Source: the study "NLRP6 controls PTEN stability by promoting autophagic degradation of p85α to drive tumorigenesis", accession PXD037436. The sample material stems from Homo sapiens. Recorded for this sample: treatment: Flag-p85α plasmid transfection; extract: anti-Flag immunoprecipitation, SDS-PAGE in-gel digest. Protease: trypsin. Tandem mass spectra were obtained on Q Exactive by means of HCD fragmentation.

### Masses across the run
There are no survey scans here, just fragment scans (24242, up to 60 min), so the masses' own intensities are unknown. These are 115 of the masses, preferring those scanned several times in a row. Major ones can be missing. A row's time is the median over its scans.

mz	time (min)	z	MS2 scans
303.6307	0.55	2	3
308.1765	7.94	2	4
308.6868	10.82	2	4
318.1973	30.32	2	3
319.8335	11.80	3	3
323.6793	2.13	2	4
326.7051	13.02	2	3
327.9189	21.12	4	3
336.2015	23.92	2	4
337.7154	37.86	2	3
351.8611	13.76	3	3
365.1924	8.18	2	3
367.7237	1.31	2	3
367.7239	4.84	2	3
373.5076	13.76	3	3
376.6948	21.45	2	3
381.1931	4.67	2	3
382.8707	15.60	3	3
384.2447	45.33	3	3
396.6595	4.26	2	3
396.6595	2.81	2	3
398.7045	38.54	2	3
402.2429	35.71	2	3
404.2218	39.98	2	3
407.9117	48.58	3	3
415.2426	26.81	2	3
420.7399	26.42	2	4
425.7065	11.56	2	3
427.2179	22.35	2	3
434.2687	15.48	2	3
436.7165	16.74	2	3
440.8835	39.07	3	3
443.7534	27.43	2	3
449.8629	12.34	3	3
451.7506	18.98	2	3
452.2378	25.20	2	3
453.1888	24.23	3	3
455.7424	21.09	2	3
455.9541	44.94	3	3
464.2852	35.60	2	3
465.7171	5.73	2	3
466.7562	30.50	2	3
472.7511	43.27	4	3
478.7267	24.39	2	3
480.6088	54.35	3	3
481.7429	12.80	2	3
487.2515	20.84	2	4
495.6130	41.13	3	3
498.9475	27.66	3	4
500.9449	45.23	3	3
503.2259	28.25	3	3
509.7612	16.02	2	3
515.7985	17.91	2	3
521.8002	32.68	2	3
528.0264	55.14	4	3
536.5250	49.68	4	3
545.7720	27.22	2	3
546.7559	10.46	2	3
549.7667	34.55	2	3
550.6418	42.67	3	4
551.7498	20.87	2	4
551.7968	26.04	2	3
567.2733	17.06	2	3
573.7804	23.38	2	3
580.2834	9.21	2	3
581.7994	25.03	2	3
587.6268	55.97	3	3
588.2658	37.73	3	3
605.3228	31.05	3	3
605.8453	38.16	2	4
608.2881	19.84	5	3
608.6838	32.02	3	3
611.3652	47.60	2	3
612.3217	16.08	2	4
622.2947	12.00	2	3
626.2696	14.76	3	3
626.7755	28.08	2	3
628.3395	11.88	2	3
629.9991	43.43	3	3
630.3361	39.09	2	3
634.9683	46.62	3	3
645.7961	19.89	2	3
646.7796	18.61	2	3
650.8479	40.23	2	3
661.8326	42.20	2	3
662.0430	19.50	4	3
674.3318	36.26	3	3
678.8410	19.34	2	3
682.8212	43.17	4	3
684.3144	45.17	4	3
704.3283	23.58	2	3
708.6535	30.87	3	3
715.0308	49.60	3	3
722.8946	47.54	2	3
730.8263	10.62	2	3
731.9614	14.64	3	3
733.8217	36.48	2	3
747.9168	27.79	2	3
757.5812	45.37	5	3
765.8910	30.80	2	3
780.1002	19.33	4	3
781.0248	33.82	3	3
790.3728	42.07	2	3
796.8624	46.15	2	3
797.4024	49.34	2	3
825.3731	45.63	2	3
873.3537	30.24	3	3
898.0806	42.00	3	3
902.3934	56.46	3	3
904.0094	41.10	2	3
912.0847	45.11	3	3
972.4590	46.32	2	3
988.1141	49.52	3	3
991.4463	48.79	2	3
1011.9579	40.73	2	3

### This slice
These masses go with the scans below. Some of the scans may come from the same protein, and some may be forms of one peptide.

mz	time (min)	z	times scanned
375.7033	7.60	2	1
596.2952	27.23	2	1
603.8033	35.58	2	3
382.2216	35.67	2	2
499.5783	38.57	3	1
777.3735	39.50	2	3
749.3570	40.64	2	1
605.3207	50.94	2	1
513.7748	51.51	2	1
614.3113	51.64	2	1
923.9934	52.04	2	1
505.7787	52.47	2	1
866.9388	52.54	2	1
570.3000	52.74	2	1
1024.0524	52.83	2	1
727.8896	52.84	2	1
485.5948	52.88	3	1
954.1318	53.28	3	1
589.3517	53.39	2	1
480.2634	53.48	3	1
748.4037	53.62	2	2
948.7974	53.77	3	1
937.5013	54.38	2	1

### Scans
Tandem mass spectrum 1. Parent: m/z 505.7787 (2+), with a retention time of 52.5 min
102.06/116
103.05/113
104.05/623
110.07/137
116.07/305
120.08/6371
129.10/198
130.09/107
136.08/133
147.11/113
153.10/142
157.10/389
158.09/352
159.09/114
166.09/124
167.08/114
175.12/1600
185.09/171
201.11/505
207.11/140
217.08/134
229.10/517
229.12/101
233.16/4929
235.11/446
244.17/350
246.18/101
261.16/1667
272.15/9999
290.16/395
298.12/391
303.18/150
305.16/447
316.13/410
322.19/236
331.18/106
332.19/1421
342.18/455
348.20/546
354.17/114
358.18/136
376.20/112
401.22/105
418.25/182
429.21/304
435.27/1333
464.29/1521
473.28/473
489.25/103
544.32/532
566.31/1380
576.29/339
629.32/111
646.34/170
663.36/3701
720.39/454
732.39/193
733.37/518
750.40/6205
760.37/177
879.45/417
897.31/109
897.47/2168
Identified fragments:
m/z 175.12: y1 +R
m/z 322.19: y2 +F
m/z 435.27: y3 +L
m/z 566.31: y4 +M
m/z 663.36: y5 +P
m/z 332.19: y5++
m/z 750.40: y6 +S
m/z 897.47: y7 +F
m/z 261.16: b2 +IF
m/z 576.29: b5 +SPM
m/z 158.09: y1-NH3
m/z 305.16: y2-NH3
m/z 418.25: y3-NH3
m/z 646.34: y5-NH3
m/z 732.39: y6-H2O
m/z 733.37: y6-NH3
m/z 879.45: y7-H2O
m/z 233.16: a2
m/z 157.10: int. SP-CO
m/z 167.08: int. SP-H2O
m/z 185.09: int. SP
m/z 201.11: int. PM-CO
m/z 207.11: int. FS-CO
m/z 229.10: int. PM
m/z 235.11: int. FS
m/z 298.12: int. SPM-H2O
m/z 316.13: int. SPM
m/z 342.18: int. PML
m/z 429.21: int. SPML
m/z 489.25: int. PMLF
m/z 104.05: immonium M
m/z 120.08: immonium F
What it could be: {"IFSPMLFR": 0.99}
Protein: Phosphatidylinositol 3-kinase regulatory subunit alpha (PIK3R1, P27986)

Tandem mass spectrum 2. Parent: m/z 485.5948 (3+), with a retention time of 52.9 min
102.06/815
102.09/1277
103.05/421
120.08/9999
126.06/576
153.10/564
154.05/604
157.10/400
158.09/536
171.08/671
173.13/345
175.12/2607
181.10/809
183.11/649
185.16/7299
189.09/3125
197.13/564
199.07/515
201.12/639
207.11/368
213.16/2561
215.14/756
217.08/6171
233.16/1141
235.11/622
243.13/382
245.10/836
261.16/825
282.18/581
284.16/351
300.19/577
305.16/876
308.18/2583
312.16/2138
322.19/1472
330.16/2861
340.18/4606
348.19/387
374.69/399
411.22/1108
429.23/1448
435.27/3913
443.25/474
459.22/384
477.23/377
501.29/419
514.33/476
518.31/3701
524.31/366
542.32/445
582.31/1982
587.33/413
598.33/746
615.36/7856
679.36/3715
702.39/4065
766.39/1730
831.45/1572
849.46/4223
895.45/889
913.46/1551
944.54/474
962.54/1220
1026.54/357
Against scan 1, the neutral mass is about 444.22 Da heavier. Recurring here: scan 1's y1, y2 and y3.
Identified fragments:
m/z 175.12: y1 +R
m/z 322.19: y2 +F
m/z 435.27: y3 +L
m/z 582.31: y4 +M[Oxidation]
m/z 679.36: y5 +P
m/z 340.18: y5++
m/z 766.39: y6 +S
m/z 913.46: y7 +F
m/z 1026.54: y8 +I
m/z 213.16: b2 +VL
m/z 300.19: b3 +S
m/z 429.23: b4 +E
m/z 542.32: b5 +I
m/z 158.09: y1-NH3
m/z 305.16: y2-NH3
m/z 518.31: y4-CH4SO
m/z 615.36: y5-CH4SO
m/z 308.18: y5-CH4SO++
m/z 702.39: y6-CH4SO
m/z 374.69: y6-H2O++
m/z 849.46: y7-CH4SO
m/z 895.45: y7-H2O
m/z 962.54: y8-CH4SO
m/z 282.18: b3-H2O
m/z 411.22: b4-H2O
m/z 524.31: b5-H2O
m/z 185.16: a2
m/z 514.33: a5
m/z 173.13: int. LS-CO
m/z 183.11: int. LS-H2O
m/z 189.09: int. SE-CO
m/z 199.07: int. SE-H2O
m/z 201.12: int. LS
m/z 207.11: int. FS-CO
m/z 215.14: int. EI-CO
m/z 217.08: int. SE
m/z 233.16: int. IF-CO
m/z 235.11: int. FS
m/z 243.13: int. EI
m/z 245.10: int. PM[Oxidation]
m/z 261.16: int. IF
m/z 312.16: int. LSE-H2O
m/z 330.16: int. LSE
m/z 348.19: int. IFS
m/z 443.25: int. LSEI
m/z 477.23: int. SEIF
m/z 102.06: immonium E
m/z 120.08: immonium F
What it could be: {"VLSEIFSPM[Oxidation]LFR": 0.99}
Protein: Phosphatidylinositol 3-kinase regulatory subunit alpha (PIK3R1, P27986)

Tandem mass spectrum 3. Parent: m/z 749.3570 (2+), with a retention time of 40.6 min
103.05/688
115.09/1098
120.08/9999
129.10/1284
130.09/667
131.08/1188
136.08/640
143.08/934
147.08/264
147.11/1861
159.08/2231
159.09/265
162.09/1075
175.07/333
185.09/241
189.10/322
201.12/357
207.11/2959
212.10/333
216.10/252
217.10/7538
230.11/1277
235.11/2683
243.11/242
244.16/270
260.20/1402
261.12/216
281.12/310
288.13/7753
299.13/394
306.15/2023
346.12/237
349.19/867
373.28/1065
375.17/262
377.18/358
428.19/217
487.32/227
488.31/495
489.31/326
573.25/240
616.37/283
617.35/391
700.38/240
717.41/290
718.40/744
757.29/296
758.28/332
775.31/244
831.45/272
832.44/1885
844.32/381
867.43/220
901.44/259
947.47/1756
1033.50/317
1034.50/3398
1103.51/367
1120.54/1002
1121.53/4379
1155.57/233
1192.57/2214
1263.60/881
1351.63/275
Identified fragments:
m/z 147.11: y1 +K
m/z 260.20: y2 +I
m/z 373.28: y3 +L
m/z 488.31: y4 +N[Deamidated]
m/z 617.35: y5 +E
m/z 718.40: y6 +T
m/z 832.44: y7 +N
m/z 947.47: y8 +D
m/z 1034.50: y9 +S
m/z 1121.53: y10 +S
m/z 1192.57: y11 +A
m/z 1263.60: y12 +A
m/z 235.11: b2 +FS
m/z 306.15: b3 +A
m/z 377.18: b4 +A
m/z 129.10: y1-H2O
m/z 130.09: y1-NH3
m/z 700.38: y6-H2O
m/z 217.10: b2-H2O
m/z 288.13: b3-H2O
m/z 207.11: a2
m/z 349.19: a4
m/z 115.09: int. AA-CO
m/z 131.08: int. SA-CO
m/z 143.08: int. AA
m/z 147.08: int. SS-CO
m/z 159.08: int. SA
m/z 175.07: int. SS
m/z 212.10: int. SAA-H2O
m/z 216.10: int. NT
m/z 230.11: int. SAA
m/z 346.12: int. TEN[Deamidated]
m/z 120.08: immonium F
What it could be: {"FSAASSDNTEN[Deamidated]LIK": 0.60, "FSAASSDN[Deamidated]TENLIK": 0.35}
Same sequence; the site is what is uncertain.
Protein: Phosphatidylinositol 3-kinase regulatory subunit alpha (PIK3R1, P27986)

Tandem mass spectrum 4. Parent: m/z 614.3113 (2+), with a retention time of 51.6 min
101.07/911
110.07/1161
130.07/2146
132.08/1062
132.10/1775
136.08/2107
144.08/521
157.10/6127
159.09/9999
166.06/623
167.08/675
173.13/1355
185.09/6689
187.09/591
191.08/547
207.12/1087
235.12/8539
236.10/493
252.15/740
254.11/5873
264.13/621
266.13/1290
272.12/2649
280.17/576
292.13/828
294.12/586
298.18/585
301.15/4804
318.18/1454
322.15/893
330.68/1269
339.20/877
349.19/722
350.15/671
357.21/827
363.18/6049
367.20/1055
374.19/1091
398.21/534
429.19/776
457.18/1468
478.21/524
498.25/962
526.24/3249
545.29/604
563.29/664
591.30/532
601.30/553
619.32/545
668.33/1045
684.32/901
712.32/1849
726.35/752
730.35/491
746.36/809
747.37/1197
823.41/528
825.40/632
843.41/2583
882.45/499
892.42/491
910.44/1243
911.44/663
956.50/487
Identified fragments:
m/z 132.10: y1 +L
m/z 318.18: y2 +W
m/z 746.36: y5 +HQY
m/z 843.41: y6 +P
m/z 956.50: y7 +I
m/z 185.09: b2 +SP
m/z 272.12: b3 +S
m/z 619.32: b6 +IPH
m/z 747.37: b7 +Q
m/z 374.19: b7++
m/z 910.44: b8 +Y
m/z 591.30: y4-H2O
m/z 167.08: b2-H2O
m/z 254.11: b3-H2O
m/z 367.20: b4-H2O
m/z 301.15: b6-H2O++
m/z 730.35: b7-NH3
m/z 157.10: a2
m/z 882.45: a8
m/z 207.12: int. PH-CO
m/z 235.12: int. PH
m/z 264.13: int. QY-CO
m/z 266.13: int. HQ
m/z 280.17: int. PSI-H2O
m/z 292.13: int. QY
m/z 298.18: int. PSI
m/z 322.15: int. YW-CO
m/z 350.15: int. YW
m/z 363.18: int. PHQ
m/z 429.19: int. HQY
m/z 478.21: int. QYW
m/z 526.24: int. PHQY
m/z 712.32: int. PHQYW
m/z 101.07: immonium Q
m/z 110.07: immonium H
m/z 136.08: immonium Y
m/z 159.09: immonium W
What it could be: {"SPSIPHQYWL": 0.99}
Protein: Phosphatidylinositol 3-kinase regulatory subunit alpha (PIK3R1, P27986)

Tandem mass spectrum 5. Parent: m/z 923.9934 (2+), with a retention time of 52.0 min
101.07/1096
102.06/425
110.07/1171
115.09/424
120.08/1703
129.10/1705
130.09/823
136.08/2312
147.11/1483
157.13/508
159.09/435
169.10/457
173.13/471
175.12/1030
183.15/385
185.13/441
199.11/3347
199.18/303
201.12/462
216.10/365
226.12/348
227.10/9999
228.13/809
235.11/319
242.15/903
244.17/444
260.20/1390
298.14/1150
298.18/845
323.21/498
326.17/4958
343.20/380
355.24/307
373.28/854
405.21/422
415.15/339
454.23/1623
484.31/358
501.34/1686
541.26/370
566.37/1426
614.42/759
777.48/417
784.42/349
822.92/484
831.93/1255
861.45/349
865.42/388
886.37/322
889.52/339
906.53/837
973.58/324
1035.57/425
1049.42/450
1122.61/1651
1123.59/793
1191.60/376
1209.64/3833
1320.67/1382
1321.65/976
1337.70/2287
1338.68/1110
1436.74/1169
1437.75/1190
Identified fragments:
m/z 147.11: y1 +K
m/z 260.20: y2 +L
m/z 373.28: y3 +L
m/z 501.34: y4 +Q
m/z 614.42: y5 +I
m/z 777.48: y6 +Y
m/z 906.53: y7 +E
m/z 1035.57: y8 +E
m/z 1122.61: y9 +S
m/z 1209.64: y10 +S
m/z 1337.70: y11 +Q
m/z 831.93: y14++ +PEV
m/z 185.13: b2 +LA
m/z 129.10: y1-H2O
m/z 130.09: y1-NH3
m/z 484.31: y4-NH3
m/z 1320.67: y11-NH3
m/z 822.92: y14-H2O++
m/z 157.13: a2
m/z 298.14: int. APE
m/z 326.17: int. PEV
m/z 355.24: int. IQL
m/z 405.21: int. YIQ
m/z 454.23: int. PEVQ
m/z 541.26: int. PEVQS
m/z 101.07: immonium Q
m/z 102.06: immonium E
m/z 136.08: immonium Y
What it could be: {"LAPEVQSSEEYIQLLK": 0.99}
Protein: Phosphatidylinositol 3-kinase regulatory subunit alpha (PIK3R1, P27986)

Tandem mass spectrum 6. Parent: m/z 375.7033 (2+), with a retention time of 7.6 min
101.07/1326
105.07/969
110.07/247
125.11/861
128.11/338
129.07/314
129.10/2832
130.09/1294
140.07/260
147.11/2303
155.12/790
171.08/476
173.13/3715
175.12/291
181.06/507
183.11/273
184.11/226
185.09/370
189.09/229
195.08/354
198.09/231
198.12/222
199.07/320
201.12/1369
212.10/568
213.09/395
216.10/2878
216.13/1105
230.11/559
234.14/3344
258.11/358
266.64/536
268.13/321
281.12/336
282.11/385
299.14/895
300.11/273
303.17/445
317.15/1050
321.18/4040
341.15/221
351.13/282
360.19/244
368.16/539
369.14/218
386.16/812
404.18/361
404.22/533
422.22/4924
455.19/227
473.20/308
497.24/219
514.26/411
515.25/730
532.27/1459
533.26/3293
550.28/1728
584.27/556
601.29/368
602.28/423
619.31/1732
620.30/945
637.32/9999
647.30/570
Identified fragments:
m/z 147.11: y1 +K
m/z 234.14: y2 +S
m/z 321.18: y3 +S
m/z 422.22: y4 +T
m/z 550.28: y5 +Q
m/z 637.32: y6 +S
m/z 201.12: b2 +LS
m/z 129.10: y1-H2O
m/z 130.09: y1-NH3
m/z 216.13: y2-H2O
m/z 303.17: y3-H2O
m/z 532.27: y5-H2O
m/z 533.26: y5-NH3
m/z 266.64: y5-H2O++
m/z 619.31: y6-H2O
m/z 183.11: b2-H2O
m/z 173.13: a2
m/z 171.08: int. TS-H2O
m/z 189.09: int. TS
m/z 198.09: int. SQ-H2O
m/z 212.10: int. QT-H2O
m/z 216.10: int. SQ
m/z 230.11: int. QT
m/z 299.14: int. SQT-H2O
m/z 317.15: int. SQT
m/z 404.18: int. SQTS
m/z 101.07: immonium Q
What it could be: {"LSQTSSK": 0.99}
Protein: Phosphatidylinositol 3-kinase regulatory subunit alpha (PIK3R1, P27986) (or a close relative)

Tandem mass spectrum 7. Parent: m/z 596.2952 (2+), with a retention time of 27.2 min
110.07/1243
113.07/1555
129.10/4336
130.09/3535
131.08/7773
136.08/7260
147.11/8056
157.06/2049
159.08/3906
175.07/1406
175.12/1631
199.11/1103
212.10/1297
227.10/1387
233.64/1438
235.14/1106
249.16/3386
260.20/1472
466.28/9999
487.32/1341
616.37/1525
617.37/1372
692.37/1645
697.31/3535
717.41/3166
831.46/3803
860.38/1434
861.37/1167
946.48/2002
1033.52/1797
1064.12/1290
Identified fragments:
m/z 147.11: y1 +K
m/z 260.20: y2 +I
m/z 487.32: y4 +NL
m/z 616.37: y5 +E
m/z 717.41: y6 +T
m/z 831.46: y7 +N
m/z 946.48: y8 +D
m/z 1033.52: y9 +S
m/z 159.08: b2 +AS
m/z 129.10: y1-H2O
m/z 130.09: y1-NH3
m/z 131.08: a2
m/z 157.06: int. SS-H2O
m/z 175.07: int. SS
What it could be: {"ASSDNTENLIK": 0.99}
Protein: Phosphatidylinositol 3-kinase regulatory subunit alpha (PIK3R1, P27986)

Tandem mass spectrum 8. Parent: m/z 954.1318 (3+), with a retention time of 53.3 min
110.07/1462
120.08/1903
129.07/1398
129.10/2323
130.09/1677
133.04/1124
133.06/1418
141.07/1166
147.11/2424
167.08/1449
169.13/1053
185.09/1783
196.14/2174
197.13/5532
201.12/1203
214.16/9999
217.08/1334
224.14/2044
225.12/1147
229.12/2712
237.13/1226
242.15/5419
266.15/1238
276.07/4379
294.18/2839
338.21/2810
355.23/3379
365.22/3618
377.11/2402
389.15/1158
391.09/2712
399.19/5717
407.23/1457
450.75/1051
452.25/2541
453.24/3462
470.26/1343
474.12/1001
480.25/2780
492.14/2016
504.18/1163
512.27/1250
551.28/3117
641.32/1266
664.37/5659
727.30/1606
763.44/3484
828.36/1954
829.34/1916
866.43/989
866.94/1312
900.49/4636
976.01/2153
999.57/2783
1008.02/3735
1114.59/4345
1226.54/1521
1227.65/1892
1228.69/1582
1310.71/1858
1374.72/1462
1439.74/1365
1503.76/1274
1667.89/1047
Identified fragments:
m/z 147.11: y1 +K
m/z 294.18: y2 +F
m/z 365.22: y3 +A
m/z 480.25: y4 +D
m/z 551.28: y5 +A
m/z 664.37: y6 +L
m/z 763.44: y7 +V
m/z 900.49: y8 +H
m/z 450.75: y8++
m/z 999.57: y9 +V
m/z 1114.59: y10 +D
m/z 1374.72: y12 +M[Oxidation]I
m/z 1503.76: y13 +E
m/z 866.43: y15++ +DL
m/z 1008.02: y18++ +PSV
m/z 242.15: b2 +QL
m/z 355.23: b3 +L
m/z 470.26: b4 +D
m/z 129.10: y1-H2O
m/z 130.09: y1-NH3
m/z 1310.71: y12-CH4SO
m/z 976.01: y18-CH4SO++
m/z 224.14: b2-H2O
m/z 225.12: b2-NH3
m/z 338.21: b3-NH3
m/z 452.25: b4-H2O
m/z 453.24: b4-NH3
m/z 727.30: b6-H2O
m/z 828.36: b7-H2O
m/z 829.34: b7-NH3
m/z 1226.54: b11-H2O
m/z 214.16: a2
m/z 167.08: int. PS-H2O
m/z 185.09: int. PS
m/z 201.12: int. LD-CO
m/z 217.08: int. DT
m/z 229.12: int. LD
m/z 237.13: int. VH
m/z 276.07: int. DC[Carbamidomethyl]
m/z 377.11: int. C[Carbamidomethyl]DT
m/z 389.15: int. LDC[Carbamidomethyl]
m/z 391.09: int. DC[Carbamidomethyl]D
m/z 399.19: int. PSVD
m/z 492.14: int. DC[Carbamidomethyl]DT
m/z 504.18: int. LDC[Carbamidomethyl]D
m/z 512.27: int. PSVDL
m/z 641.32: int. PSVDLE
m/z 110.07: immonium H
m/z 120.08: immonium F
m/z 133.04: immonium C(cam)
m/z 866.94: y15++ 13C
What it could be: {"QLLDC[Carbamidomethyl]DTPSVDLEM[Oxidation]IDVHVLADAFK": 0.99}
Protein: Phosphatidylinositol 3-kinase regulatory subunit alpha (PIK3R1, P27986)

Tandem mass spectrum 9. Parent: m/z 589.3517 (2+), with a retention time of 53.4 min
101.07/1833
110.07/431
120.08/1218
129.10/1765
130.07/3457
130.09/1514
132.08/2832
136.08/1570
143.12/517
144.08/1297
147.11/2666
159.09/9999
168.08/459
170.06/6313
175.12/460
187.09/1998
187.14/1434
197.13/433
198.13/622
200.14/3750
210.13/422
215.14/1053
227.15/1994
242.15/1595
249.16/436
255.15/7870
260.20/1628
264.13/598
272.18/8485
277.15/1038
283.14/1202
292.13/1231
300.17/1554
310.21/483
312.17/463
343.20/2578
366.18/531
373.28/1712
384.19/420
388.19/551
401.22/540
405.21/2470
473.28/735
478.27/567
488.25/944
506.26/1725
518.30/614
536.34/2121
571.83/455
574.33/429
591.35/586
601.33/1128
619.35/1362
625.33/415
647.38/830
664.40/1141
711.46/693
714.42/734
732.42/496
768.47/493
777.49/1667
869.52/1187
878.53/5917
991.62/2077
Identified fragments:
m/z 147.11: y1 +K
m/z 260.20: y2 +L
m/z 373.28: y3 +L
m/z 536.34: y4 +Y
m/z 664.40: y5 +Q
m/z 777.49: y6 +L
m/z 878.53: y7 +T
m/z 991.62: y8 +L
m/z 300.17: b2 +WL
m/z 401.22: b3 +T
m/z 129.10: y1-H2O
m/z 130.09: y1-NH3
m/z 647.38: y5-NH3
m/z 625.33: b5-NH3
m/z 272.18: a2
m/z 343.20: int. TLQ
m/z 405.21: int. LQY
m/z 506.26: int. TLQY
m/z 518.30: int. LQYL
m/z 101.07: immonium Q
m/z 136.08: immonium Y
m/z 159.09: immonium W
What it could be: {"WLTLQYLLK": 0.99}
Protein: Phosphatidylinositol 3-kinase regulatory subunit alpha (PIK3R1, P27986)

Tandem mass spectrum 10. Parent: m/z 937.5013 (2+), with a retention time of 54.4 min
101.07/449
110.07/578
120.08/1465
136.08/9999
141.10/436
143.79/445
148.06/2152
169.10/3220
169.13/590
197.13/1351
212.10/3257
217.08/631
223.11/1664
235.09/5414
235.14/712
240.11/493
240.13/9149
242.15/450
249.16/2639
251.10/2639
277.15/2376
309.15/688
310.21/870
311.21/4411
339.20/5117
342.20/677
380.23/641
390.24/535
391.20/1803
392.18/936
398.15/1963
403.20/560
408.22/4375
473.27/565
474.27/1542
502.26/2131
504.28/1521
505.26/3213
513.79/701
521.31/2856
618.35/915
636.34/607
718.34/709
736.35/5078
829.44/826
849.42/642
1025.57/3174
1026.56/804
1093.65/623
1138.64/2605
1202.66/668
Identified fragments:
m/z 148.06: y1 +E
m/z 235.09: y2 +S
m/z 398.15: y3 +Y
m/z 736.35: y7
m/z 849.42: y8 +I
m/z 277.15: b2 +YL
m/z 390.24: b3 +L
m/z 505.26: b4 +D
m/z 618.35: b5 +L
m/z 829.44: b7 +PN
m/z 1025.57: b9 +PV
m/z 1138.64: b10 +I
m/z 217.08: y2-H2O
m/z 718.34: y7-H2O
m/z 249.16: a2
m/z 141.10: int. PA-CO
m/z 169.10: int. PA
m/z 169.13: int. PV-CO
m/z 197.13: int. PV
m/z 212.10: int. PN
m/z 223.11: int. YS-CO
m/z 240.13: int. PAA
m/z 242.15: int. AAV
m/z 251.10: int. YS
m/z 309.15: int. PNP
m/z 310.21: int. PVI
m/z 339.20: int. PAAV
m/z 342.20: int. LLD
m/z 408.22: int. PNPV
m/z 502.26: int. PAAVY
m/z 521.31: int. PNPVI
m/z 136.08: immonium Y
What it could be: {"YLLDLPNPVIPAAVYSE": 0.99}
Protein: Phosphatidylinositol 3-kinase regulatory subunit alpha (PIK3R1, P27986)

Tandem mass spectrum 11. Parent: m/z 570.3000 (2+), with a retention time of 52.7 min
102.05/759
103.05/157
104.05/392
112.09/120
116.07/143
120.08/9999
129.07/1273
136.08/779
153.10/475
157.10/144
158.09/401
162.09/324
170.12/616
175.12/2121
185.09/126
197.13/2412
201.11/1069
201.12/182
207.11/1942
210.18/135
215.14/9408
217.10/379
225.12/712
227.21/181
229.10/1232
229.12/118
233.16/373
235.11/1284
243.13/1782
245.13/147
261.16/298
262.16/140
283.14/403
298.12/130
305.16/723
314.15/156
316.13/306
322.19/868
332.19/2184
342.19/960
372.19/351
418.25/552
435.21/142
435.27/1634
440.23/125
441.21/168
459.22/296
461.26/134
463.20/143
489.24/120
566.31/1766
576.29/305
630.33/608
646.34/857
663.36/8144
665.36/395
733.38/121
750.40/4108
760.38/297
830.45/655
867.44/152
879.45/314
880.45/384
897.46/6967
Against scan 1, this peptide measures about 129.04 Da heavier. Shared peaks include that scan's y1, y2, y3, y4, y5, y5++, y6 and y7.
Identified fragments:
m/z 175.12: y1 +R
m/z 322.19: y2 +F
m/z 435.27: y3 +L
m/z 566.31: y4 +M
m/z 663.36: y5 +P
m/z 332.19: y5++
m/z 750.40: y6 +S
m/z 897.46: y7 +F
m/z 243.13: b2 +EI
m/z 158.09: y1-NH3
m/z 305.16: y2-NH3
m/z 418.25: y3-NH3
m/z 646.34: y5-NH3
m/z 733.38: y6-NH3
m/z 879.45: y7-H2O
m/z 440.23: y7-H2O++
m/z 225.12: b2-H2O
m/z 372.19: b3-H2O
m/z 459.22: b4-H2O
m/z 102.05: a1
m/z 215.14: a2
m/z 157.10: int. SP-CO
m/z 185.09: int. SP
m/z 201.11: int. PM-CO
m/z 207.11: int. FS-CO
m/z 217.10: int. FS-H2O
m/z 229.10: int. PM
m/z 233.16: int. IF-CO
m/z 235.11: int. FS
m/z 245.13: int. ML
m/z 261.16: int. IF
m/z 298.12: int. SPM-H2O
m/z 316.13: int. SPM
m/z 342.19: int. PML
m/z 463.20: int. FSPM
m/z 104.05: immonium M
m/z 112.09: immonium R-NH3
m/z 120.08: immonium F
What it could be: {"EIFSPMLFR": 0.99}
Protein: Phosphatidylinositol 3-kinase regulatory subunit alpha (PIK3R1, P27986)

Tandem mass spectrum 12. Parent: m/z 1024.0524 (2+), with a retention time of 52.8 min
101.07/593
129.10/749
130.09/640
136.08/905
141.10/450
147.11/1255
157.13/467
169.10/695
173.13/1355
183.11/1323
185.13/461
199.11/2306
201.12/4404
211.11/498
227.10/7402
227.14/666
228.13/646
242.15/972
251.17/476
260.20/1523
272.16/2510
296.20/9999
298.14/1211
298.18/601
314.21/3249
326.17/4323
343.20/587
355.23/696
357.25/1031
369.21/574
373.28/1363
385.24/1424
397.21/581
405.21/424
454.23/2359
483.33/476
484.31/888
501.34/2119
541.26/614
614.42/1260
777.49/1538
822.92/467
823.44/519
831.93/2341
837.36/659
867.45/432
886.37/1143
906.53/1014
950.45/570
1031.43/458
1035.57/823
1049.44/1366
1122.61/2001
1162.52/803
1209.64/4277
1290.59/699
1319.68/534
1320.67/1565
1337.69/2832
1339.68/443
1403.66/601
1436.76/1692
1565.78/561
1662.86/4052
Against scan 5, the neutral mass is about 200.12 Da heavier. The peaks in common include scan 5's y5, y6, y7, y8, y9, y10, y11 and y14++. Moved by the same mass: scan 5's b2 to 385.24 (b4 here).
Identified fragments:
m/z 147.11: y1 +K
m/z 260.20: y2 +L
m/z 373.28: y3 +L
m/z 501.34: y4 +Q
m/z 614.42: y5 +I
m/z 777.49: y6 +Y
m/z 906.53: y7 +E
m/z 1035.57: y8 +E
m/z 1122.61: y9 +S
m/z 1209.64: y10 +S
m/z 1337.69: y11 +Q
m/z 1436.76: y12 +V
m/z 1662.86: y14 +PE
m/z 831.93: y14++
m/z 867.45: y15++ +A
m/z 201.12: b2 +IS
m/z 314.21: b3 +L
m/z 385.24: b4 +A
m/z 129.10: y1-H2O
m/z 130.09: y1-NH3
m/z 483.33: y4-H2O
m/z 484.31: y4-NH3
m/z 1319.68: y11-H2O
m/z 1320.67: y11-NH3
m/z 822.92: y14-H2O++
m/z 183.11: b2-H2O
m/z 296.20: b3-H2O
m/z 173.13: a2
m/z 357.25: a4
m/z 141.10: int. AP-CO
m/z 157.13: int. LA-CO
m/z 169.10: int. AP
m/z 185.13: int. LA
m/z 199.11: int. PE-CO
m/z 227.10: int. PE
m/z 228.13: int. VQ
m/z 242.15: int. IQ
m/z 272.16: int. SLA
m/z 298.14: int. APE
m/z 326.17: int. PEV
m/z 355.23: int. IQL
m/z 369.21: int. SLAP
m/z 397.21: int. APEV
m/z 405.21: int. YIQ
m/z 454.23: int. PEVQ
m/z 541.26: int. PEVQS
m/z 101.07: immonium Q
m/z 136.08: immonium Y
What it could be: {"ISLAPEVQSSEEYIQLLK": 0.99}
Protein: Phosphatidylinositol 3-kinase regulatory subunit alpha (PIK3R1, P27986)

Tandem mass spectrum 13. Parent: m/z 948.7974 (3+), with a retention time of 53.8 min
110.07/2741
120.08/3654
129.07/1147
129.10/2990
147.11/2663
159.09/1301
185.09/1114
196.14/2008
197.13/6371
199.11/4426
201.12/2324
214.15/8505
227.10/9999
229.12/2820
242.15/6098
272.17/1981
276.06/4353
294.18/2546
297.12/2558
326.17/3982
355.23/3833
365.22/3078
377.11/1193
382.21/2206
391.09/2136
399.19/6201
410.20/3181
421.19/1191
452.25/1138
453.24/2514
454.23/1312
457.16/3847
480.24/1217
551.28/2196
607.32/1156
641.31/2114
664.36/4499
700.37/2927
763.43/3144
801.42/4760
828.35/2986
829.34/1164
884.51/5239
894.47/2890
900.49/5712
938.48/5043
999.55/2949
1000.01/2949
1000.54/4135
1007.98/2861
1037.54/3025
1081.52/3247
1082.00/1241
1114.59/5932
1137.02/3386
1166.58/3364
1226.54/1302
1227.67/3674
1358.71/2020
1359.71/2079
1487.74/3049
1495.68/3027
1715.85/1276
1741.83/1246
Against scan 8, this peptide measures about 16.00 Da lighter. The peaks in common include that scan's y3, y4, y5, y6, y7, y8, y9 and y10. Shifted by that mass, divided by the ion's charge: that scan's y12 to 1358.71, y13 to 1487.74, y18++ to 1000.01.
Identified fragments:
m/z 147.11: y1 +K
m/z 294.18: y2 +F
m/z 365.22: y3 +A
m/z 480.24: y4 +D
m/z 551.28: y5 +A
m/z 664.36: y6 +L
m/z 763.43: y7 +V
m/z 900.49: y8 +H
m/z 999.55: y9 +V
m/z 1114.59: y10 +D
m/z 1227.67: y11 +I
m/z 1358.71: y12 +M
m/z 1487.74: y13 +E
m/z 1715.85: y15 +DL
m/z 1000.01: y18++ +PSV
m/z 242.15: b2 +QL
m/z 355.23: b3 +L
m/z 129.10: y1-H2O
m/z 452.25: b4-H2O
m/z 453.24: b4-NH3
m/z 828.35: b7-H2O
m/z 829.34: b7-NH3
m/z 1226.54: b11-H2O
m/z 1082.00: b19-H2O++
m/z 214.15: a2
m/z 185.09: int. PS
m/z 199.11: int. TP
m/z 201.12: int. LD-CO
m/z 229.12: int. LD
m/z 276.06: int. DC[Carbamidomethyl]
m/z 377.11: int. C[Carbamidomethyl]DT
m/z 391.09: int. DC[Carbamidomethyl]D
m/z 399.19: int. PSVD
m/z 641.31: int. PSVDLE
m/z 110.07: immonium H
m/z 120.08: immonium F
m/z 1359.71: y12 13C
What it could be: {"QLLDC[Carbamidomethyl]DTPSVDLEMIDVHVLADAFK": 0.99}
Protein: Phosphatidylinositol 3-kinase regulatory subunit alpha (PIK3R1, P27986)
Likely interfering peptide: DDPEVQFSWFVDDVEVHTAQTQPR (3+), giving y2 272.17, b4 457.16, y6 700.37, y7 801.42, y8 938.48, y9 1037.54, y10 1166.58

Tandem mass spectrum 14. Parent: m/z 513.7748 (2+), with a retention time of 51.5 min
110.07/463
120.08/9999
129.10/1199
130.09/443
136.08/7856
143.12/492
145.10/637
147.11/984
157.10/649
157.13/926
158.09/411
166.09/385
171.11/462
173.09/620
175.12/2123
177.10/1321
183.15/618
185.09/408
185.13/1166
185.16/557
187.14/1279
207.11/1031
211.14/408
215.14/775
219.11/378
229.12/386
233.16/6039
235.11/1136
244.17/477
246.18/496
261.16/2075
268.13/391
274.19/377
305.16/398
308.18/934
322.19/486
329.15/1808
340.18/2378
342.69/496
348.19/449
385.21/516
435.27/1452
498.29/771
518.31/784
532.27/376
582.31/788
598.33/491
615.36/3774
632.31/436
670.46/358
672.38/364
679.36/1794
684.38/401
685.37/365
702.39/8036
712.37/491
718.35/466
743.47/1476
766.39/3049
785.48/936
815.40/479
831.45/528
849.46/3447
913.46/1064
Compared with scan 1, this peptide measures about 15.99 Da heavier. The peaks in common include that scan's b2, y1, y2 and y3. Shifted by that mass, divided by the ion's charge: that scan's y4 to 582.31, y5 to 679.36, y5++ to 340.18, y6 to 766.39, y7 to 913.46.
Identified fragments:
m/z 175.12: y1 +R
m/z 322.19: y2 +F
m/z 435.27: y3 +L
m/z 582.31: y4 +M[Oxidation]
m/z 679.36: y5 +P
m/z 340.18: y5++
m/z 766.39: y6 +S
m/z 913.46: y7 +F
m/z 261.16: b2 +IF
m/z 348.19: b3 +S
m/z 158.09: y1-NH3
m/z 305.16: y2-NH3
m/z 518.31: y4-CH4SO
m/z 615.36: y5-CH4SO
m/z 308.18: y5-CH4SO++
m/z 702.39: y6-CH4SO
m/z 849.46: y7-CH4SO
m/z 233.16: a2
m/z 120.08: immonium F
What it could be: {"IFSPM[Oxidation]LFR": 0.99}
Protein: Phosphatidylinositol 3-kinase regulatory subunit alpha (PIK3R1, P27986)

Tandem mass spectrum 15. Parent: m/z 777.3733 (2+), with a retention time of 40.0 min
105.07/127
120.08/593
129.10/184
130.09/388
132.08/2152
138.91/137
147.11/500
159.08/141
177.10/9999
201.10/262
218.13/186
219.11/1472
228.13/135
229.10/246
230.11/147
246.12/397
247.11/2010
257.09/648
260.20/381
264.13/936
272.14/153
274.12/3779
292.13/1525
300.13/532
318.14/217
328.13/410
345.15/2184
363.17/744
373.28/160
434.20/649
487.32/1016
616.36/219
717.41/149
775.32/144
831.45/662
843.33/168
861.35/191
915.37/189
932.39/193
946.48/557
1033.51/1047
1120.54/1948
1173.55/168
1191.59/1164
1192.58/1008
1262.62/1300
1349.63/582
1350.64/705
Relative to scan 7, this peptide measures about 362.16 Da heavier. Shared peaks include that scan's y1, y2, y4, y5, y6, y7, y8 and y9.
Identified fragments:
m/z 147.11: y1 +K
m/z 260.20: y2 +I
m/z 373.28: y3 +L
m/z 487.32: y4 +N
m/z 616.36: y5 +E
m/z 717.41: y6 +T
m/z 831.45: y7 +N
m/z 946.48: y8 +D
m/z 1033.51: y9 +S
m/z 1120.54: y10 +S
m/z 1191.59: y11 +A
m/z 1262.62: y12 +A
m/z 1349.63: y13 +S
m/z 292.13: b2 +[Carbamidomethyl]-FS
m/z 363.17: b3 +A
m/z 434.20: b4 +A
m/z 129.10: y1-H2O
m/z 130.09: y1-NH3
m/z 274.12: b2-H2O
m/z 345.15: b3-H2O
m/z 177.10: a1
m/z 264.13: a2
m/z 159.08: int. SA
m/z 228.13: int. NL
m/z 230.11: int. SAA
m/z 120.08: immonium F
m/z 1350.64: y13 13C
What it could be: {"[Carbamidomethyl]-FSAASSDNTENLIK": 0.85, "something else": 0.15}
Protein: Phosphatidylinositol 3-kinase regulatory subunit alpha (PIK3R1, P27986)

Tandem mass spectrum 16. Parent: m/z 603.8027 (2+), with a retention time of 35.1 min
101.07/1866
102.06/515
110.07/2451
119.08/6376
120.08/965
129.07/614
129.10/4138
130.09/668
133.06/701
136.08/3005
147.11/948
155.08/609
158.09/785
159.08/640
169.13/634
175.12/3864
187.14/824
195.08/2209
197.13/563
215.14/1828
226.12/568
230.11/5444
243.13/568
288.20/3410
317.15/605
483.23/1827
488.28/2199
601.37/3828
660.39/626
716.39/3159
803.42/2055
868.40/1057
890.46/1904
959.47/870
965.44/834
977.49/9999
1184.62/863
Identified fragments:
m/z 175.12: y1 +R
m/z 288.20: y2 +L
m/z 488.28: y4 +AE
m/z 601.37: y5 +L
m/z 716.39: y6 +N[Deamidated]
m/z 803.42: y7 +S
m/z 890.46: y8 +S
m/z 977.49: y9 +S
m/z 230.11: b2 +TQ
m/z 317.15: b3 +S
m/z 158.09: y1-NH3
m/z 215.14: int. EL-CO
m/z 243.13: int. EL
m/z 101.07: immonium Q
m/z 102.06: immonium E
What it could be: {"TQSSSN[Deamidated]LAELR": 0.99}
Protein: Phosphatidylinositol 3-kinase regulatory subunit alpha (PIK3R1, P27986)

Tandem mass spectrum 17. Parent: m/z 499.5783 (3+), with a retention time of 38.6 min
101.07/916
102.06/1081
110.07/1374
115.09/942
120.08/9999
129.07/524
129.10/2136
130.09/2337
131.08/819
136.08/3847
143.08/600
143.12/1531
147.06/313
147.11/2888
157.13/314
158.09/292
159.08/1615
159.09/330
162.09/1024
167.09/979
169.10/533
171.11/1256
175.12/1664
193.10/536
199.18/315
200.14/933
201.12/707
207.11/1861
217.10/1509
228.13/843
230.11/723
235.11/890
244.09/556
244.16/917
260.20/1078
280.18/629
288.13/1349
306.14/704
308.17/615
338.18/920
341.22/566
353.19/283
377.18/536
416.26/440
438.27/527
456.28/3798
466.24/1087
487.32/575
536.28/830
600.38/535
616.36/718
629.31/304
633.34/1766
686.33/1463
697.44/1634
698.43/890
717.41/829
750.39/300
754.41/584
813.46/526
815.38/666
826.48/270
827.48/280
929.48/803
Compared with scan 15, the neutral mass is about 57.02 Da lighter. Recurring here: scan 15's y1, y2, y4, y5 and y6. Shifted by that mass: scan 15's b2 to 235.11, b3 to 306.14, b4 to 377.18.
Identified fragments:
m/z 147.11: y1 +K
m/z 260.20: y2 +I
m/z 487.32: y4 +NL
m/z 244.16: y4++
m/z 616.36: y5 +E
m/z 717.41: y6 +T
m/z 235.11: b2 +FS
m/z 306.14: b3 +A
m/z 377.18: b4 +A
m/z 129.10: y1-H2O
m/z 130.09: y1-NH3
m/z 217.10: b2-H2O
m/z 288.13: b3-H2O
m/z 207.11: a2
m/z 230.11: int. SAA
m/z 341.22: int. NLI
m/z 102.06: immonium E
m/z 120.08: immonium F
What it could be: {"FSAASSDNTENLIK": 0.99}
Protein: Phosphatidylinositol 3-kinase regulatory subunit alpha (PIK3R1, P27986)

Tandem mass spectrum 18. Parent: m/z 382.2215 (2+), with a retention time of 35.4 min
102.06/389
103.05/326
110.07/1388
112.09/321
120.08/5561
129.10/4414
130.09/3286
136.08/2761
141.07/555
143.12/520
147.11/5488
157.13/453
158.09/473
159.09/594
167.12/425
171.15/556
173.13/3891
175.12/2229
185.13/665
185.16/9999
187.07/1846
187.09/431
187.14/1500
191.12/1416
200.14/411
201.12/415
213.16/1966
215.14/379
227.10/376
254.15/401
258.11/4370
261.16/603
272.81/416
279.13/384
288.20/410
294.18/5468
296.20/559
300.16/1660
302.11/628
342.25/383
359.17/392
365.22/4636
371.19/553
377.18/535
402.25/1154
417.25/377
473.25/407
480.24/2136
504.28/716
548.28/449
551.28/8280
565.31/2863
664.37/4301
Against scan 13, this peptide measures about 2080.94 Da lighter. The peaks in common include scan 13's y1, y2, y3, y4, y5 and y6.
Identified fragments:
m/z 147.11: y1 +K
m/z 294.18: y2 +F
m/z 365.22: y3 +A
m/z 480.24: y4 +D
m/z 551.28: y5 +A
m/z 664.37: y6 +L
m/z 213.16: b2 +VL
m/z 129.10: y1-H2O
m/z 130.09: y1-NH3
m/z 185.16: a2
m/z 157.13: int. LA-CO
m/z 185.13: int. LA
m/z 187.07: int. AD
m/z 258.11: int. ADA
m/z 300.16: int. LAD
m/z 371.19: int. LADA
m/z 120.08: immonium F
What it could be: {"VLADAFK": 0.99}
Protein: Phosphatidylinositol 3-kinase regulatory subunit alpha (PIK3R1, P27986)

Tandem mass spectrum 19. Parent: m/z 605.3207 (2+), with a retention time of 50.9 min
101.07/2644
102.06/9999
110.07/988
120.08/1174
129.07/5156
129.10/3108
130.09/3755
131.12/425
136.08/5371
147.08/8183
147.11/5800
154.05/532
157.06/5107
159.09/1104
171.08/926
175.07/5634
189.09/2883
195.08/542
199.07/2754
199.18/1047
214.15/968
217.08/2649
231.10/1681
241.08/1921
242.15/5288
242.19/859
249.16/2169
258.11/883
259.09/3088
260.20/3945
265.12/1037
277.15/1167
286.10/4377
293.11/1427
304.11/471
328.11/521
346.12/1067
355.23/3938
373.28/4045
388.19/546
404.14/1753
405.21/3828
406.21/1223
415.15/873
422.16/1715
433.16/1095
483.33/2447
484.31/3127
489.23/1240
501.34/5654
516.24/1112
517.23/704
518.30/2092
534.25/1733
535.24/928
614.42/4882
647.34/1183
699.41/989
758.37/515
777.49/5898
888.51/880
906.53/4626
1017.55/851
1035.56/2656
Against scan 5, this peptide measures about 637.35 Da lighter. The peaks in common include that scan's y1, y2, y3, y4, y5, y6, y7 and y8.
Identified fragments:
m/z 147.11: y1 +K
m/z 260.20: y2 +L
m/z 373.28: y3 +L
m/z 501.34: y4 +Q
m/z 614.42: y5 +I
m/z 777.49: y6 +Y
m/z 906.53: y7 +E
m/z 1035.56: y8 +E
m/z 175.07: b2 +SS
m/z 304.11: b3 +E
m/z 433.16: b4 +E
m/z 129.10: y1-H2O
m/z 130.09: y1-NH3
m/z 242.19: y2-H2O
m/z 483.33: y4-H2O
m/z 484.31: y4-NH3
m/z 888.51: y7-H2O
m/z 157.06: b2-H2O
m/z 286.10: b3-H2O
m/z 415.15: b4-H2O
m/z 147.08: a2
m/z 189.09: int. SE-CO
m/z 199.07: int. SE-H2O
m/z 214.15: int. IQ-CO
m/z 217.08: int. SE
m/z 231.10: int. EE-CO
m/z 241.08: int. EE-H2O
m/z 242.15: int. IQ
m/z 249.16: int. YI-CO
m/z 259.09: int. EE
m/z 265.12: int. EY-CO
m/z 277.15: int. YI
m/z 293.11: int. EY
m/z 328.11: int. SEE-H2O
m/z 346.12: int. SEE
m/z 355.23: int. IQL
m/z 404.14: int. EEY-H2O
m/z 405.21: int. YIQ
m/z 422.16: int. EEY
m/z 518.30: int. YIQL
m/z 534.25: int. EYIQ
m/z 535.24: int. EEYI
m/z 101.07: immonium Q
m/z 102.06: immonium E
m/z 136.08: immonium Y
What it could be: {"SSEEYIQLLK": 0.99}
Protein: Phosphatidylinositol 3-kinase regulatory subunit alpha (PIK3R1, P27986)

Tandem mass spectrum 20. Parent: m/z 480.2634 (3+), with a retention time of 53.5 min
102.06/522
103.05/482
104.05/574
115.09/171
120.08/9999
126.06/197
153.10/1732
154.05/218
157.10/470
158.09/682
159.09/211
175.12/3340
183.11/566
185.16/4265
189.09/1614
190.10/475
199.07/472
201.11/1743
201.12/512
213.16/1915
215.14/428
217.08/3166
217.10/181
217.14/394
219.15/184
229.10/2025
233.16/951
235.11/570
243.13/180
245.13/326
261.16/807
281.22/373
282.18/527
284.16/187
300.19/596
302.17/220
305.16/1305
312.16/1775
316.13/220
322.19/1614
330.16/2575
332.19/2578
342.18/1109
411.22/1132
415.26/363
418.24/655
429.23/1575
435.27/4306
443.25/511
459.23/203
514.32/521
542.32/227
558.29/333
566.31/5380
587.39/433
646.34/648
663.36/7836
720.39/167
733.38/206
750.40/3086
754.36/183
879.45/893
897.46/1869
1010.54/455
Against scan 2, this peptide measures about 15.99 Da lighter. The peaks in common include scan 2's b2, b3, b4, b5, y1, y2 and y3. Shifted by that mass, divided by the ion's charge: that scan's y4 to 566.31, y5 to 663.36, y5++ to 332.19, y6 to 750.40, y7 to 897.46.
Identified fragments:
m/z 175.12: y1 +R
m/z 322.19: y2 +F
m/z 435.27: y3 +L
m/z 566.31: y4 +M
m/z 663.36: y5 +P
m/z 332.19: y5++
m/z 750.40: y6 +S
m/z 897.46: y7 +F
m/z 1010.54: y8 +I
m/z 213.16: b2 +VL
m/z 300.19: b3 +S
m/z 429.23: b4 +E
m/z 542.32: b5 +I
m/z 158.09: y1-NH3
m/z 305.16: y2-NH3
m/z 418.24: y3-NH3
m/z 646.34: y5-NH3
m/z 879.45: y7-H2O
m/z 282.18: b3-H2O
m/z 411.22: b4-H2O
m/z 185.16: a2
m/z 514.32: a5
m/z 183.11: int. LS-H2O
m/z 189.09: int. SE-CO
m/z 199.07: int. SE-H2O
m/z 201.11: int. PM-CO
m/z 201.12: int. LS
m/z 215.14: int. EI-CO
m/z 217.08: int. SE
m/z 217.14: int. ML-CO
m/z 229.10: int. PM
m/z 233.16: int. IF-CO
m/z 235.11: int. FS
m/z 243.13: int. EI
m/z 245.13: int. ML
m/z 261.16: int. IF
m/z 312.16: int. LSE-H2O
m/z 316.13: int. SPM
m/z 330.16: int. LSE
m/z 342.18: int. PML
m/z 443.25: int. LSEI
m/z 102.06: immonium E
m/z 104.05: immonium M
m/z 120.08: immonium F
What it could be: {"VLSEIFSPMLFR": 0.99}
Protein: Phosphatidylinositol 3-kinase regulatory subunit alpha (PIK3R1, P27986)

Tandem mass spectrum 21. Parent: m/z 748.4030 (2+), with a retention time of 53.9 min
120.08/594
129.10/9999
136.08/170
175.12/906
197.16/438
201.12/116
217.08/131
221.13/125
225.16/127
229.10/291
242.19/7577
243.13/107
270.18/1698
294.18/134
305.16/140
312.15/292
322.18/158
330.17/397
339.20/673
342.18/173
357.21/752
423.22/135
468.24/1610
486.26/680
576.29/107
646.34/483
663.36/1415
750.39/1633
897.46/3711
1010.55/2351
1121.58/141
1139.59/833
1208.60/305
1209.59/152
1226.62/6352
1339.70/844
Relative to scan 20, the neutral mass is about 57.02 Da heavier. Shared peaks include scan 20's y1, y2, y5, y6, y7 and y8. Shifted by that mass: scan 20's b2 to 270.18, b3 to 357.21, b4 to 486.26.
Identified fragments:
m/z 175.12: y1 +R
m/z 322.18: y2 +F
m/z 663.36: y5 +PML
m/z 750.39: y6 +S
m/z 897.46: y7 +F
m/z 1010.55: y8 +I
m/z 1139.59: y9 +E
m/z 1226.62: y10 +S
m/z 1339.70: y11 +L
m/z 270.18: b2 +[Carbamidomethyl]-VL
m/z 357.21: b3 +S
m/z 486.26: b4 +E
m/z 305.16: y2-NH3
m/z 646.34: y5-NH3
m/z 1121.58: y9-H2O
m/z 1208.60: y10-H2O
m/z 1209.59: y10-NH3
m/z 339.20: b3-H2O
m/z 468.24: b4-H2O
m/z 129.10: a1
m/z 242.19: a2
m/z 201.12: int. LS
m/z 217.08: int. SE
m/z 229.10: int. PM
m/z 243.13: int. EI
m/z 312.15: int. LSE-H2O
m/z 330.17: int. LSE
m/z 342.18: int. PML
m/z 120.08: immonium F
What it could be: {"[Carbamidomethyl]-VLSEIFSPMLFR": 0.80, "something else": 0.20}
Protein: Phosphatidylinositol 3-kinase regulatory subunit alpha (PIK3R1, P27986), if the peptide is right

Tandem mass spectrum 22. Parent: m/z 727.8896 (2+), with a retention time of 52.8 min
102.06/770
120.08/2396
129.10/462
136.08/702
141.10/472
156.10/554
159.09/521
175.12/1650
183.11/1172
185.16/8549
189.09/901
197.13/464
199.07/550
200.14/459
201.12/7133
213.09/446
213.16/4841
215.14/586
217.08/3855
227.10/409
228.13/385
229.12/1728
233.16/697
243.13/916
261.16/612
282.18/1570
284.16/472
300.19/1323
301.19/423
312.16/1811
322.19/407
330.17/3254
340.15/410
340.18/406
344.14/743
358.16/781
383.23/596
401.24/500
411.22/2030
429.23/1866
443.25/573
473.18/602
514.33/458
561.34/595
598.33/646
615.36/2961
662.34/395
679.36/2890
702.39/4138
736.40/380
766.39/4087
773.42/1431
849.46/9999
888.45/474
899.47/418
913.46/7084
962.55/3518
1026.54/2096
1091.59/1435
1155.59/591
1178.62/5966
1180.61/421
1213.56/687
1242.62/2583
Same neutral mass as scan 2, at another charge and at about the same time. Shared peaks include that scan's b3, b4, y1, y2, y5, y6, y7 and y8.
Identified fragments:
m/z 175.12: y1 +R
m/z 322.19: y2 +F
m/z 679.36: y5 +PM[Oxidation]L
m/z 766.39: y6 +S
m/z 913.46: y7 +F
m/z 1026.54: y8 +I
m/z 1155.59: y9 +E
m/z 1242.62: y10 +S
m/z 213.16: b2 +VL
m/z 300.19: b3 +S
m/z 429.23: b4 +E
m/z 615.36: y5-CH4SO
m/z 662.34: y5-NH3
m/z 702.39: y6-CH4SO
m/z 849.46: y7-CH4SO
m/z 962.55: y8-CH4SO
m/z 1091.59: y9-CH4SO
m/z 1178.62: y10-CH4SO
m/z 282.18: b3-H2O
m/z 411.22: b4-H2O
m/z 185.16: a2
m/z 401.24: a4
m/z 312.16: int. LSE-H2O
m/z 330.17: int. LSE
m/z 443.25: int. LSEI
m/z 102.06: immonium E
m/z 120.08: immonium F
What it could be: {"VLSEIFSPM[Oxidation]LFR": 0.99}
Protein: Phosphatidylinositol 3-kinase regulatory subunit alpha (PIK3R1, P27986)

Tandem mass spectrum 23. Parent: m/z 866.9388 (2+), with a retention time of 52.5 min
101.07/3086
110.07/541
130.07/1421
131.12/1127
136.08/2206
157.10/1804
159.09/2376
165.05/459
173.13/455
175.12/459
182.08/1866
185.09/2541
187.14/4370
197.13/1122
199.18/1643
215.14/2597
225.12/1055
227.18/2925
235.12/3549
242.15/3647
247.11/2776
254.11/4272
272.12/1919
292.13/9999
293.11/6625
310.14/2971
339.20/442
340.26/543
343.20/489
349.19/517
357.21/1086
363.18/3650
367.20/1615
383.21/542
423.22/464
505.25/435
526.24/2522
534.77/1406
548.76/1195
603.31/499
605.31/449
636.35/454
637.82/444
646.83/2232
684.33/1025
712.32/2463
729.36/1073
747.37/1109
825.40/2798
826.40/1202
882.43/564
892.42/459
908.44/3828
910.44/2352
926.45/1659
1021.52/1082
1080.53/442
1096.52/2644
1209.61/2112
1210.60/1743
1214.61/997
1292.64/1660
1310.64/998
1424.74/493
Compared with scan 4, this peptide measures about 505.26 Da heavier. Shared peaks include scan 4's b2, b3, b7 and b8.
Identified fragments:
m/z 182.08: y1 +Y
m/z 310.14: y2 +Q
m/z 423.22: y3 +L
m/z 185.09: b2 +SP
m/z 272.12: b3 +S
m/z 747.37: b7
m/z 910.44: b8 +Y
m/z 1096.52: b9 +W
m/z 548.76: b9++
m/z 1209.61: b10 +L
m/z 605.31: b10++
m/z 292.13: y2-H2O
m/z 293.11: y2-NH3
m/z 254.11: b3-H2O
m/z 367.20: b4-H2O
m/z 729.36: b7-H2O
m/z 892.42: b8-H2O
m/z 1292.64: b11-H2O
m/z 646.83: b11-H2O++
m/z 157.10: a2
m/z 343.20: int. TLQ
m/z 363.18: int. PHQ
m/z 526.24: int. PHQY
m/z 712.32: int. PHQYW
m/z 825.40: int. PHQYWL
m/z 101.07: immonium Q
m/z 110.07: immonium H
m/z 136.08: immonium Y
m/z 159.09: immonium W
What it could be: {"SPSIPHQYWLTLQY": 0.99}
Protein: Phosphatidylinositol 3-kinase regulatory subunit alpha (PIK3R1, P27986)

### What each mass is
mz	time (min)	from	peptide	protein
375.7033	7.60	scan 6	LSQTSSK	PIK3R1 (or a close relative)
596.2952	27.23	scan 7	ASSDNTENLIK	PIK3R1
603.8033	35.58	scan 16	TQSSSN[Deamidated]LAELR	PIK3R1
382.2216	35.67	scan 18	VLADAFK	PIK3R1
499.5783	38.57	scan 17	FSAASSDNTENLIK	PIK3R1
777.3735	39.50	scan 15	[Carbamidomethyl]-FSAASSDNTENLIK	PIK3R1
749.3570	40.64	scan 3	FSAASSDNTEN[Deamidated]LIK (site uncertain)	PIK3R1
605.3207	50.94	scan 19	SSEEYIQLLK	PIK3R1
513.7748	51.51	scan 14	IFSPM[Oxidation]LFR	PIK3R1
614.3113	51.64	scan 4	SPSIPHQYWL	PIK3R1
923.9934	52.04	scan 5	LAPEVQSSEEYIQLLK	PIK3R1
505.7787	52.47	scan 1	IFSPMLFR	PIK3R1
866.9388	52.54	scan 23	SPSIPHQYWLTLQY	PIK3R1
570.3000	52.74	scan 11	EIFSPMLFR	PIK3R1
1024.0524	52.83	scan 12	ISLAPEVQSSEEYIQLLK	PIK3R1
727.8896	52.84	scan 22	VLSEIFSPM[Oxidation]LFR	PIK3R1
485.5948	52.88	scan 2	VLSEIFSPM[Oxidation]LFR	PIK3R1
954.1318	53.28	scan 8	QLLDC[Carbamidomethyl]DTPSVDLEM[Oxidation]IDVHVLADAFK	PIK3R1
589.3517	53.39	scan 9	WLTLQYLLK	PIK3R1
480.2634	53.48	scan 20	VLSEIFSPMLFR	PIK3R1
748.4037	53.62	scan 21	[Carbamidomethyl]-VLSEIFSPMLFR (uncertain)	PIK3R1, if the peptide is right
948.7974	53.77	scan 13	QLLDC[Carbamidomethyl]DTPSVDLEMIDVHVLADAFK	PIK3R1
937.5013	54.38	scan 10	YLLDLPNPVIPAAVYSE	PIK3R1

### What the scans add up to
- Scans 1, 2, 3, 4, 5, 6, 7, 8, 9, 10, 11, 12, 13, 14, 15, 16, 17, 18, 19, 20, 22 and 23: 16 peptides of Phosphatidylinositol 3-kinase regulatory subunit alpha (PIK3R1, P27986). These scans cover residues 152-187, 189-205, 207-224, 229-245, 250-256 and 263-288 of its 724 residues. 1 of the peptides could also come from a close relative. Scan 21 may belong here too.